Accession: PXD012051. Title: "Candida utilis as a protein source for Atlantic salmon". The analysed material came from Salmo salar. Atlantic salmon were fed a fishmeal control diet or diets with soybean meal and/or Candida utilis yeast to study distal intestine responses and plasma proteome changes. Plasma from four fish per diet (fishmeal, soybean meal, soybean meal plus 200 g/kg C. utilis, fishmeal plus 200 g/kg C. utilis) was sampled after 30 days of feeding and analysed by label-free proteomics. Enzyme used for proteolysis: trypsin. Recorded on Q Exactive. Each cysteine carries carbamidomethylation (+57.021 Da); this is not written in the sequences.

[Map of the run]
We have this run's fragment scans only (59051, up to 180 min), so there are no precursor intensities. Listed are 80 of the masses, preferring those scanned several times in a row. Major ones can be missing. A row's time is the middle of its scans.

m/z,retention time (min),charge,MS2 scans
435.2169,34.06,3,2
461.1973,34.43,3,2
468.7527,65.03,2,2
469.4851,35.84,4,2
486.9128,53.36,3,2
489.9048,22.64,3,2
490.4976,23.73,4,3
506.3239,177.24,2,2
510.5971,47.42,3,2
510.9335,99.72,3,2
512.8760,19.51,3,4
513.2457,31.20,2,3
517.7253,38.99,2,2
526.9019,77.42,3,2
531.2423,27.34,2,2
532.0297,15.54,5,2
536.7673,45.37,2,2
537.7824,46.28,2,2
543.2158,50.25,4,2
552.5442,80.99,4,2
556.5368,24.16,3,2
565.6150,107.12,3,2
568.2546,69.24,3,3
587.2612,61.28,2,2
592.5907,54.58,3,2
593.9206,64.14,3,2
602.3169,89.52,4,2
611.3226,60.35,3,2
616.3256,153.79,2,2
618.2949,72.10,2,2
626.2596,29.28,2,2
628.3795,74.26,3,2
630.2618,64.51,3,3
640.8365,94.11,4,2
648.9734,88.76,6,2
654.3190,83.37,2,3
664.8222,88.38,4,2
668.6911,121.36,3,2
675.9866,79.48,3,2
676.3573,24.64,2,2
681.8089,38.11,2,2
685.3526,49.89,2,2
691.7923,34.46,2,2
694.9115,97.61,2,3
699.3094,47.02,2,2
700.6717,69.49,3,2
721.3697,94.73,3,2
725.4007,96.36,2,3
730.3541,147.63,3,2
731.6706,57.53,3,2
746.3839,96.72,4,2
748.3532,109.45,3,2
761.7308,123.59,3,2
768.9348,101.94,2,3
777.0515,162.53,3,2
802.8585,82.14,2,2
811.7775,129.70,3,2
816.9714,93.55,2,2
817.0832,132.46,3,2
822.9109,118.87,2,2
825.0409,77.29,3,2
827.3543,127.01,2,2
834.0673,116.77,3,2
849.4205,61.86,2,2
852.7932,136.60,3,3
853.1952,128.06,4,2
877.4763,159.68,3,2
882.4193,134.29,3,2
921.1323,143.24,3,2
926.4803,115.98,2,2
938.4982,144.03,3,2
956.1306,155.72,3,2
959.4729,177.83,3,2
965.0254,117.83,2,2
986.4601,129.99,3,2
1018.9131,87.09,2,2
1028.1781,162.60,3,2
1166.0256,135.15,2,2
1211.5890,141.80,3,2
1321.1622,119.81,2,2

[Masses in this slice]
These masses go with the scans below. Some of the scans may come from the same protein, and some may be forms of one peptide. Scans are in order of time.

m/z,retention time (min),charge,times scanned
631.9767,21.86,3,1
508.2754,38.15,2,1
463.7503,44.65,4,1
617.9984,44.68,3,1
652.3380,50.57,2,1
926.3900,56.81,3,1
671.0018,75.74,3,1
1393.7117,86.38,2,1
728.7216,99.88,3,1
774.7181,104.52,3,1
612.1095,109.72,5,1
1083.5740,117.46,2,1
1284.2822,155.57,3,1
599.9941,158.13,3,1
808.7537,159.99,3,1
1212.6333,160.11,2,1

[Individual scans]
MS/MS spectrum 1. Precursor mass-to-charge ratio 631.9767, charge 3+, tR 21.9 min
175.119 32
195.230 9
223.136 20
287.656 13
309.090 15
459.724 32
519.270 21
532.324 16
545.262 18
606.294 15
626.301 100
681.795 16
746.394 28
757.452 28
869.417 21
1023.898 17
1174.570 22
Fragment annotation: 175.119: y1, 223.136: y3++, 287.656: y4++, 459.724: y7++, 869.417: y14++, 519.270: b4, 746.394: b6, 1174.570: b10-NH3, 626.301: precursor-NH3+++
Candidates:
  RFQSINTENTEENRR (very strong, 99%)
Source protein: Fructose-bisphosphate aldolase A (B5DGM7)

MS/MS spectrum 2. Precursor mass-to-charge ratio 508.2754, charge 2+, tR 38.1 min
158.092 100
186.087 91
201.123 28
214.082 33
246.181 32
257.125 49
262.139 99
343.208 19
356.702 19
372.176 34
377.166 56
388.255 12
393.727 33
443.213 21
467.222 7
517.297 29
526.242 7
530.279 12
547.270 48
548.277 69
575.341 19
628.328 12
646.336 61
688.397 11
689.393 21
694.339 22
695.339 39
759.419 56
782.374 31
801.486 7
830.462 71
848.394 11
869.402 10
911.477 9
Fragment annotation: 388.255: y3, 517.297: y4, 646.336: y5, 759.419: y6, 830.462: y7, 186.087: b2, 257.125: b3, 628.328: y5-H2O, 158.092: a2, 372.176: int. IEE, 443.213: int. AIEE
Candidates:
  NAAIEELQK (moderate, 70%)
  ANALEEQLK (very weak, 30%)
Source protein: Tetranectin (LOC106570071, A0A1S3M3A1), if the peptide is right

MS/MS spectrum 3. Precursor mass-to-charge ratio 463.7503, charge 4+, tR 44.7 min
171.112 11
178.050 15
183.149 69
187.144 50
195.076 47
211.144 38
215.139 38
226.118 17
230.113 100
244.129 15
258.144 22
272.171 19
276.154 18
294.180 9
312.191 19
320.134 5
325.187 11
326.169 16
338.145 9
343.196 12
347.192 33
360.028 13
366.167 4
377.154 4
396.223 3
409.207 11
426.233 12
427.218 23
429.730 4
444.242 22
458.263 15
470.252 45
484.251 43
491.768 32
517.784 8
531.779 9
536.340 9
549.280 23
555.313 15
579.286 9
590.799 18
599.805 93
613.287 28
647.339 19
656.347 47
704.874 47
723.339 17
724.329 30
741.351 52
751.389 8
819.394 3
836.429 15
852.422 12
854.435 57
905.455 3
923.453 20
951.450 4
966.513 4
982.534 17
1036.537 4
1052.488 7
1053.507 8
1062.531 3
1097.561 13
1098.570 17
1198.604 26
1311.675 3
Fragment annotation: 276.154: y2, 347.192: y3, 484.251: y4, 613.287: y5, 741.351: y6, 854.435: y7, 982.534: y8, 491.768: y8++, 1097.561: y9, 549.280: y9++, 1198.604: y10, 599.805: y10++, 656.347: y11++, 704.874: y12++, 470.252: y12+++, 230.113: b2, 343.196: b3, 444.242: b4, 258.144: y2-H2O, 723.339: y6-H2O, 724.329: y6-NH3, 836.429: y7-H2O, 590.799: y10-H2O++, 647.339: y11-H2O++, 325.187: b3-H2O, 326.169: b3-NH3, 426.233: b4-H2O, 427.218: b4-NH3, 183.149: int. PL-CO, 187.144: int. IT-CO, 211.144: int. PL, 215.139: int. IT, 244.129: int. DK, 294.180: int. ITP-H2O, 312.191: int. ITP, 320.134: int. EHA-H2O, 338.145: int. EHA, 458.263: int. LTDK, 555.313: int. PLTDK, 1098.570: y9 M+1
Candidates:
  TQITPLTDKIQEHAEK (very strong, 99%)
Source protein: Type-4 ice-structuring protein LS-12 (AFP4, B5XDA4)

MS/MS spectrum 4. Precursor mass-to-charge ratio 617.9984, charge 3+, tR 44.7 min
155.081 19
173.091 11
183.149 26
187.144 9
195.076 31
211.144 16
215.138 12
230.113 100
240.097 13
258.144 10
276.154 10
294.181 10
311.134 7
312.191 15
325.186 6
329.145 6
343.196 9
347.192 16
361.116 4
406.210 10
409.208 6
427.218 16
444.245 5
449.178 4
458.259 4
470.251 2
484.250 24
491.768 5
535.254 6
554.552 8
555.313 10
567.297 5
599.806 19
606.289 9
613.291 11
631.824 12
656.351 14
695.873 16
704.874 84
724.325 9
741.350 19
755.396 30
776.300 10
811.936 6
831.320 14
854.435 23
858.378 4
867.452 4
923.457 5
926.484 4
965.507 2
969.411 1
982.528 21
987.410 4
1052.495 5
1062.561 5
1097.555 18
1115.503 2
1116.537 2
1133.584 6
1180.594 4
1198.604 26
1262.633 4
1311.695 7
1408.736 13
The same neutral mass as scan 3, in a different charge state and at about the same time. The peaks in common include that scan's y7, y8, y8++, y9, y10, y10++, y11++ and y12++.
Fragment annotation: 276.154: y2, 347.192: y3, 484.250: y4, 613.291: y5, 741.350: y6, 854.435: y7, 982.528: y8, 491.768: y8++, 1097.555: y9, 1198.604: y10, 599.806: y10++, 1311.695: y11, 656.351: y11++, 1408.736: y12, 704.874: y12++, 755.396: y13++, 811.936: y14++, 230.113: b2, 343.196: b3, 444.245: b4, 258.144: y2-H2O, 724.325: y6-NH3, 965.507: y8-NH3, 1180.594: y10-H2O, 695.873: y12-H2O++, 867.452: y15-NH3++, 325.186: b3-H2O, 427.218: b4-NH3, 183.149: int. PL-CO, 187.144: int. IT-CO, 211.144: int. PL, 215.138: int. IT, 294.181: int. ITP-H2O, 312.191: int. ITP, 458.259: int. LTDK, 555.313: int. PLTDK
Candidates:
  TQITPLTDKIQEHAEK (very strong, 99%)
Source protein: Type-4 ice-structuring protein LS-12 (AFP4, B5XDA4)

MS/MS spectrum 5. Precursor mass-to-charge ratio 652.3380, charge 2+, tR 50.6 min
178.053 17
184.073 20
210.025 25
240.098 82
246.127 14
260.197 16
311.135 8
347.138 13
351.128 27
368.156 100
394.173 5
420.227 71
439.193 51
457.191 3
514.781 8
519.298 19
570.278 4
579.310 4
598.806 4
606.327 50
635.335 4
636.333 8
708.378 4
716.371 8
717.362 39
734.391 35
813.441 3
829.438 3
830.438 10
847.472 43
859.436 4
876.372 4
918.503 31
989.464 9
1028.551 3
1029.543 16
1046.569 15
Fragment annotation: 260.197: y2, 420.227: y3, 519.298: y4, 606.327: y5, 734.391: y6, 847.472: y7, 918.503: y8, 1046.569: y9, 716.371: y6-H2O, 717.362: y6-NH3, 830.438: y7-NH3, 1028.551: y9-H2O, 1029.543: y9-NH3, 514.781: y9-H2O++, 579.310: y10-NH3++, 240.098: b2-H2O, 368.156: b3-H2O, 439.193: b4-H2O, 347.138: int. SVC
Candidates:
  EQQALQSVCLK (very strong, 99%)
Source protein: Tetranectin (LOC106570071, A0A1S3M3A1)

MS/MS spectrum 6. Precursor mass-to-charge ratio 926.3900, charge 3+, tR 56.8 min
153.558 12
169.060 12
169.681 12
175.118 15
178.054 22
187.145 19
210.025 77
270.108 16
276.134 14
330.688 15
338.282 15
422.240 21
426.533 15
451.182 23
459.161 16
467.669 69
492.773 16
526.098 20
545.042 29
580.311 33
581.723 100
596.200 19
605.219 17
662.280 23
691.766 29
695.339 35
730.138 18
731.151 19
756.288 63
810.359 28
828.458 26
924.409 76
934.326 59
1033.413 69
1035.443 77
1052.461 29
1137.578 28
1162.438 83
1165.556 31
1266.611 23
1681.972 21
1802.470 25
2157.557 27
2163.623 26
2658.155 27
Fragment annotation: 422.240: y3, 580.311: y5, 695.339: y6, 810.359: y7, 924.409: y8, 1052.461: y9, 1165.556: y10, 1266.611: y11, 934.326: b8, 467.669: b8++, 1033.413: b9, 1162.438: b10, 581.723: b10++, 691.766: b12++, 756.288: b13++, 1035.443: y9-NH3, 459.161: b8-NH3++, 276.134: int. FQ, 451.182: int. YGET
Candidates:
  DGQDHHEDVEYGETLQNDDGTFQK (very strong, 99%)
Source protein: MHC class I antigen (Sasa-ULA, A7KIK0)

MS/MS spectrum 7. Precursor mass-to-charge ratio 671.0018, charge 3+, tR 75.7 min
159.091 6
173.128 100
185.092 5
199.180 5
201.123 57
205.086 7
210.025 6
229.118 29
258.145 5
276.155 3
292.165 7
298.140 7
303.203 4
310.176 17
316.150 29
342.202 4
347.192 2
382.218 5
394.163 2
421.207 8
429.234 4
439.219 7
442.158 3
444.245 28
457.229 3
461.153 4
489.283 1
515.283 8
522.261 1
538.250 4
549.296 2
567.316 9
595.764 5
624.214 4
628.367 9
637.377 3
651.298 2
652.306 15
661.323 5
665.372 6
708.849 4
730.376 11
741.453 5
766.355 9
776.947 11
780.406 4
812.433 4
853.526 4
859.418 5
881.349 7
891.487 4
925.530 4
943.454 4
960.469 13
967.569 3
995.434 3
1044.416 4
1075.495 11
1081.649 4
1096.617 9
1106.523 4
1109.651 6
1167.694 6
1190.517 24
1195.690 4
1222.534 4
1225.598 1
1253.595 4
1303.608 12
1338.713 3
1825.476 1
Fragment annotation: -
Candidates: unassigned

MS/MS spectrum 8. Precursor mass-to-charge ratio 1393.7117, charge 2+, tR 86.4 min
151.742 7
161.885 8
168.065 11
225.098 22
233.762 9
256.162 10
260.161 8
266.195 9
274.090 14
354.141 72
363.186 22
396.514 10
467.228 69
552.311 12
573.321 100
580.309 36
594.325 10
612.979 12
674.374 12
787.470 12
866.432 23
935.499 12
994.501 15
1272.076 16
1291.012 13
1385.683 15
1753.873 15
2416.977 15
Fragment annotation: 363.186: y3, 573.321: y5, 674.374: y6, 787.470: y7, 225.098: b2, 354.141: b3, 467.228: b4, 580.309: b5, 866.432: b8, 994.501: b9, 1753.873: b16-NH3, 552.311: a5
Candidates:
  SHELISQAQGYLEEGKTQITPLTDK (strong, 90%)
Source protein: Type-4 ice-structuring protein LS-12 (AFP4, B5XDA4)

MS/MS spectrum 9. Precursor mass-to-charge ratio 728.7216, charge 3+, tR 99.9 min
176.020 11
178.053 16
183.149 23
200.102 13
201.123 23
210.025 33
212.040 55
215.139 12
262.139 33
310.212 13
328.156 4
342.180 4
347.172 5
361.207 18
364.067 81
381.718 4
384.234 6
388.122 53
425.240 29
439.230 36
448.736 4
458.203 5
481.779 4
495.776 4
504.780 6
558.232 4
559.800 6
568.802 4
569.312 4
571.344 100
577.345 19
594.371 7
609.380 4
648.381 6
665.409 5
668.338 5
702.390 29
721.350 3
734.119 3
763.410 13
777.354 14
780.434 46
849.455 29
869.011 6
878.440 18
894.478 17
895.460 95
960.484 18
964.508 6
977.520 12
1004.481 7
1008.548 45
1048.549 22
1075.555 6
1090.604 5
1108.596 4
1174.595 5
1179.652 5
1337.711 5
Fragment annotation: 262.139: y2, 361.207: y3, 571.344: y5, 702.390: y6, 849.455: y7, 977.520: y8, 1048.549: y9, 384.234: b3, 594.371: b5, 665.409: b6, 780.434: b7, 895.460: b8, 1008.548: b9, 504.780: b9++, 568.802: b10++, 960.484: y8-NH3, 577.345: b5-NH3, 648.381: b6-NH3, 763.410: b7-NH3, 381.718: b7-H2O++, 878.440: b8-NH3, 439.230: b8-H2O++, 495.776: b9-H2O++, 559.800: b10-H2O++, 200.102: int. QA, 310.212: int. PLV, 347.172: int. AQF, 425.240: int. PLVD
Candidates:
  QVRPIADN[+0.9840]LQAQFMPLVDK (very strong, 98%)
Source protein: Type-4 ice-structuring protein LS-12 (AFP4, B5XDA4)

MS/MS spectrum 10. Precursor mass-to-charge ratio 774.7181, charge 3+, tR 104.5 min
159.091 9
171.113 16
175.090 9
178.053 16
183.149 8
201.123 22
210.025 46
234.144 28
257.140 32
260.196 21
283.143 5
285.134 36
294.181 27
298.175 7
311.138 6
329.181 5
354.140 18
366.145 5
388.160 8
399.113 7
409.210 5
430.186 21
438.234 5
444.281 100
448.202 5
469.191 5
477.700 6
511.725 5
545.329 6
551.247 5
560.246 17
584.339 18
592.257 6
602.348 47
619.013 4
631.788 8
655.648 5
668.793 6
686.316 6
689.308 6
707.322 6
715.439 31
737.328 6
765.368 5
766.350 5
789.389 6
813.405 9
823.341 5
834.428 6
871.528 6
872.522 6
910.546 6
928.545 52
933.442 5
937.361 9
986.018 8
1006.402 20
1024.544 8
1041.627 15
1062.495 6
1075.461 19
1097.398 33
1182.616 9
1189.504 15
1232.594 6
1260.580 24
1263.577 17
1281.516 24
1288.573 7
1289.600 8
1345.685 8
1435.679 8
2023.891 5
Fragment annotation: 234.144: y2, 444.281: y4, 545.329: y5, 602.348: y6, 715.439: y7, 871.528: y9, 928.545: y10, 1041.627: y11, 388.160: b3, 560.246: b5, 707.322: b6, 937.361: b8, 469.191: b8++, 1097.398: b9, 1281.516: b11, 584.339: y6-H2O, 910.546: y10-H2O, 689.308: b6-H2O, 171.113: int. LG, 201.123: int. LS, 298.175: int. PLS
Candidates:
  SYHTAFDDCIALGGVLGTPLSK (very strong, 99%)
Source protein: Tetranectin (LOC106570071, A0A1S3M3A1)

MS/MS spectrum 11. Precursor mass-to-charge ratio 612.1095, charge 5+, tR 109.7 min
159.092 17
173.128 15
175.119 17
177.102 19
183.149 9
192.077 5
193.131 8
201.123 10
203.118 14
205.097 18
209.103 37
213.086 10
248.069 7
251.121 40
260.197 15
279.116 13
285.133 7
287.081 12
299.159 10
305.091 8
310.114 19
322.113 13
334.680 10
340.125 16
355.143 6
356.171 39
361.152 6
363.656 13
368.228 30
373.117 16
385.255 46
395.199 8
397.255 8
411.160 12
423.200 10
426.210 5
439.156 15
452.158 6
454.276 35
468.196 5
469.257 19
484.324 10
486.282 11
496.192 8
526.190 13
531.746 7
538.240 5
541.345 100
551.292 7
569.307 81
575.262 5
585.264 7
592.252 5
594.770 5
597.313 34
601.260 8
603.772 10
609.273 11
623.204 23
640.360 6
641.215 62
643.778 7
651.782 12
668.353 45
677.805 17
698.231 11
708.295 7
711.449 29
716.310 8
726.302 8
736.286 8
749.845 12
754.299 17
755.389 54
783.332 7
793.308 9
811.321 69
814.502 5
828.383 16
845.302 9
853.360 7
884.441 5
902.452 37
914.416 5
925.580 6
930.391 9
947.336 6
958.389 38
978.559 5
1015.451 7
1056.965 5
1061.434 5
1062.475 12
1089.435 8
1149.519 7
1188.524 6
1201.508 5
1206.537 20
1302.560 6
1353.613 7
Fragment annotation: -
Candidates: no reliable match

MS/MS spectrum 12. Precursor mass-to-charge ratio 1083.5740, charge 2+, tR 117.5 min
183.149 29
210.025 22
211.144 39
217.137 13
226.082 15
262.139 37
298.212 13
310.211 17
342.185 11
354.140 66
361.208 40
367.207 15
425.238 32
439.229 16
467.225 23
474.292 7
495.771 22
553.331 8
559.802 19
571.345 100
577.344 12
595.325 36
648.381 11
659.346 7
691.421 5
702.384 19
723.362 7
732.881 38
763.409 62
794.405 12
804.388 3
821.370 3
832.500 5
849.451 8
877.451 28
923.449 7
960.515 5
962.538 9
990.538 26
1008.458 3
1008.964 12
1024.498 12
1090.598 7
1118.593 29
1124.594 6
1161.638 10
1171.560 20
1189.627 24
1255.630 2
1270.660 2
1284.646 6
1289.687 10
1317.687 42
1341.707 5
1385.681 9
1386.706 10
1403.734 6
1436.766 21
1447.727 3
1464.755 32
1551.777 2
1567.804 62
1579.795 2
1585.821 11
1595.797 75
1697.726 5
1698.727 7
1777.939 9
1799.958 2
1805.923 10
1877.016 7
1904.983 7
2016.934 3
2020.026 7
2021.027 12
Against scan 9, this peptide measures about 18.01 Da lighter. Shared peaks include that scan's y2, y3, y5, y6 and y7. Shifted by that mass, divided by the ion's charge: scan 9's b8 to 877.451, b9 to 990.538, b9++ to 495.771, b10++ to 559.802.
Fragment annotation: 262.139: y2, 361.208: y3, 474.292: y4, 571.345: y5, 702.384: y6, 849.451: y7, 1289.687: y11, 1403.734: y12, 367.207: b3, 577.344: b5, 648.381: b6, 763.409: b7, 877.451: b8, 990.538: b9, 495.771: b9++, 1118.593: b10, 559.802: b10++, 1189.627: b11, 1317.687: b12, 659.346: b12++, 1464.755: b13, 732.881: b13++, 1595.797: b14, 1805.923: b16, 2020.026: b18, 553.331: y5-H2O, 1386.706: y12-NH3, 1447.727: b13-NH3, 962.538: a9, 1090.598: a10, 1161.638: a11, 1436.766: a13, 1567.804: a14, 1777.939: a16, 183.149: int. PI-CO, 211.144: int. PI, 310.211: int. PLV, 342.185: int. MPL, 425.238: int. PLVD, 2021.027: b18 M+1
Candidates:
  [-17.0265]-QVRPIADNLQAQFMPLVDK (very strong, 99%)
Source protein: Type-4 ice-structuring protein LS-12 (AFP4, B5XDA4)

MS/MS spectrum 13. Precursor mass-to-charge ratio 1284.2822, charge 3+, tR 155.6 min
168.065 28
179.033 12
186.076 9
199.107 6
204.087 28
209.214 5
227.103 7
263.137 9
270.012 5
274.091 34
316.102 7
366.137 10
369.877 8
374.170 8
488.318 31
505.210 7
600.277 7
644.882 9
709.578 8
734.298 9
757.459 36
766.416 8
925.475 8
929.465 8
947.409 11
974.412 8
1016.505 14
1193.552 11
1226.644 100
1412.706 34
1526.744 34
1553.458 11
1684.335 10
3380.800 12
Fragment annotation: 488.318: y4, 766.416: y6, 929.465: y7, 1016.505: y8, 1226.644: y10, 1412.706: y12, 1526.744: y13, 263.137: b2, 974.412: b9, 199.107: int. PE-CO, 227.103: int. PE, 374.170: int. FPE
Candidates:
  YVYTATSGMPDFPEFM[+15.9949]TVGLVNGEPISYYDSIIR at M+2 (moderate, 65%)
  YVYTATSGM[+15.9949]PDFPEFMTVGLVNGEPISYYDSIIR at M+2 (very weak, 15%)
Source protein: MHC class I antigen (Sasa-ULA, A7KIK0), if the peptide is right

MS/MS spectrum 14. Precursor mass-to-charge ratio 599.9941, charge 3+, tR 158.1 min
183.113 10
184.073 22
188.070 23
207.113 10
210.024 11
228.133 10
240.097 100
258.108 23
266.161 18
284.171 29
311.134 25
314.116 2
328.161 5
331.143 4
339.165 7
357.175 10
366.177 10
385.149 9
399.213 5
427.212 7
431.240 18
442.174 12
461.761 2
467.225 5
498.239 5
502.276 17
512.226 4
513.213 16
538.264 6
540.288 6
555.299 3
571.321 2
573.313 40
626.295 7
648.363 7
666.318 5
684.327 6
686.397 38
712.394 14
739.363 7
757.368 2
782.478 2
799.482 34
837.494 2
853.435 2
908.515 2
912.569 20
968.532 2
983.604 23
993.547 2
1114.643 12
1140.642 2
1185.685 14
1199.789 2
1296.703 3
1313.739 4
Fragment annotation: 284.171: y2, 431.240: y3, 502.276: y4, 573.313: y5, 686.397: y6, 799.482: y7, 912.569: y8, 983.604: y9, 1114.643: y10, 1185.685: y11, 1313.739: y12, 258.108: b2, 357.175: b3, 684.327: b6, 1296.703: b12, 266.161: y2-H2O, 240.097: b2-H2O, 339.165: b3-H2O, 467.225: b4-H2O, 666.318: b6-H2O, 228.133: int. QV, 328.161: int. QQA, 331.143: int. QAM, 427.212: int. AAFH
Candidates:
  [+42.0106]-SQVQQAMALLIAAFHK (very strong, 99%)
Source protein: Protein S100 (S10I, B5XFM7)

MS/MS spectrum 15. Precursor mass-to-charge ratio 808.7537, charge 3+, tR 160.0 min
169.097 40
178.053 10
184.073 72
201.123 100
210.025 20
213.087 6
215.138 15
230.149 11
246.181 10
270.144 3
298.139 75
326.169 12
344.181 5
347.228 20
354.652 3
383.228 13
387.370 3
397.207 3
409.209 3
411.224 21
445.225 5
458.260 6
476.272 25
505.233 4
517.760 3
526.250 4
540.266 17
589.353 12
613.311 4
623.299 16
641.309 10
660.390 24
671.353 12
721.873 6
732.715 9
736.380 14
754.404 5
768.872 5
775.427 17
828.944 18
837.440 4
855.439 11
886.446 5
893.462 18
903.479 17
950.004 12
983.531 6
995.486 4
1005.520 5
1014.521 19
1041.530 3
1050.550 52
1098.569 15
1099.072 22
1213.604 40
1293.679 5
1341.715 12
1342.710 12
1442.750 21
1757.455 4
Fragment annotation: 246.181: y2, 347.228: y3, 476.272: y4, 589.353: y5, 660.390: y6, 775.427: y7, 903.479: y8, 1050.550: y9, 1213.604: y10, 1341.715: y11, 671.353: y11++, 1442.750: y12, 721.873: y12++, 828.944: y14++, 893.462: y15++, 950.004: y16++, 1014.521: y17++, 1098.569: y19++, 732.715: y19+++, 326.169: b3, 397.207: b4, 526.250: b5, 458.260: y4-H2O, 886.446: y8-NH3, 1005.520: y17-H2O++, 1041.530: y18-NH3++, 201.123: a2, 169.097: int. PA, 215.138: int. TL, 230.149: int. TK, 298.139: int. PAE, 344.181: int. IET, 411.224: int. IPAE, 445.225: int. ETLT, 540.266: int. PAEIE, 641.309: int. PAEIET, 1099.072: y19++ M+1, 1342.710: y11 M+1
Candidates:
  DIPAEIETLTKYFQDAIETVK (very strong, 99%)
Source protein: Type-4 ice-structuring protein LS-12 (AFP4, B5XDA4)

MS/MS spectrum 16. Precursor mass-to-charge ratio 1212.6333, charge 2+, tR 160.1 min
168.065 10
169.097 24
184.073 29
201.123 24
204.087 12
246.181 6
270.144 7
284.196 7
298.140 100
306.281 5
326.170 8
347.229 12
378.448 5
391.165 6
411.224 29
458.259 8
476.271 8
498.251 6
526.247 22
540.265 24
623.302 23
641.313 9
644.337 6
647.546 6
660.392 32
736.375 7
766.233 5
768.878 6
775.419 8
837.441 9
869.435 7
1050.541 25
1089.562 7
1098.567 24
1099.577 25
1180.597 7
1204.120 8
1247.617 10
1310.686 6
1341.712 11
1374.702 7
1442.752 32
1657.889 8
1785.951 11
Same neutral mass as scan 15, at another charge and at about the same time. The peaks in common include scan 15's y3, y4, y6, y7, y9, y11, y12 and y19++.
Fragment annotation: 246.181: y2, 347.229: y3, 476.271: y4, 660.392: y6, 775.419: y7, 1050.541: y9, 1341.712: y11, 1442.752: y12, 1785.951: y15, 1098.567: y19++, 326.170: b3, 526.247: b5, 869.435: b8, 1374.702: b12, 458.259: y4-H2O, 1089.562: y19-H2O++, 201.123: a2, 1204.120: precursor-NH3++, 298.140: int. PAE, 411.224: int. IPAE, 540.265: int. PAEIE, 641.313: int. PAEIET
Candidates:
  DIPAEIETLTKYFQDAIETVK (very strong, 99%)
Source protein: Type-4 ice-structuring protein LS-12 (AFP4, B5XDA4)

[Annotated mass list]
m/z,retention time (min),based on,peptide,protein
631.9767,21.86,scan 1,RFQSINTENTEENRR,Fructose-bisphosphate aldolase A (B5DGM7)
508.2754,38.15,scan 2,NAAIEELQK (uncertain),"Tetranectin (A0A1S3M3A1), if the peptide is right"
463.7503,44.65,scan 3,TQITPLTDKIQEHAEK,AFP4
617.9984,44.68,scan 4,TQITPLTDKIQEHAEK,AFP4
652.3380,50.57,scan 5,EQQALQSVCLK,Tetranectin (A0A1S3M3A1)
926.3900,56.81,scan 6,DGQDHHEDVEYGETLQNDDGTFQK,Sasa-ULA
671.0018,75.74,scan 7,no label,-
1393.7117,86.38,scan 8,SHELISQAQGYLEEGKTQITPLTDK,AFP4
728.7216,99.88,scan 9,QVRPIADN[+0.9840]LQAQFMPLVDK,AFP4
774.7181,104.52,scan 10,SYHTAFDDCIALGGVLGTPLSK,Tetranectin (A0A1S3M3A1)
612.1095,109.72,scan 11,no label,-
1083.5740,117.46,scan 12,[-17.0265]-QVRPIADNLQAQFMPLVDK,AFP4
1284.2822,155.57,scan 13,YVYTATSGMPDFPEFM[+15.9949]TVGLVNGEPISYYDSIIR at M+2 (uncertain),"Sasa-ULA, if the peptide is right"
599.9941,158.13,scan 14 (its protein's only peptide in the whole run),[+42.0106]-SQVQQAMALLIAAFHK,S10I (rests on one peptide)
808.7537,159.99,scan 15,DIPAEIETLTKYFQDAIETVK,AFP4
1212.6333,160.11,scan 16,DIPAEIETLTKYFQDAIETVK,AFP4

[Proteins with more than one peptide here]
- Scans 3, 4, 8, 9, 12, 15 and 16: 4 peptides of Type-4 ice-structuring protein LS-12 (AFP4, B5XDA4). These scans cover residues 26-78 and 93-111 of its 145 residues.
- Scans 5 and 10: 2 peptides of Tetranectin (LOC106570071, A0A1S3M3A1). These scans cover residues 59-69 and 86-107 of its 197 residues. Scan 2 may belong here too.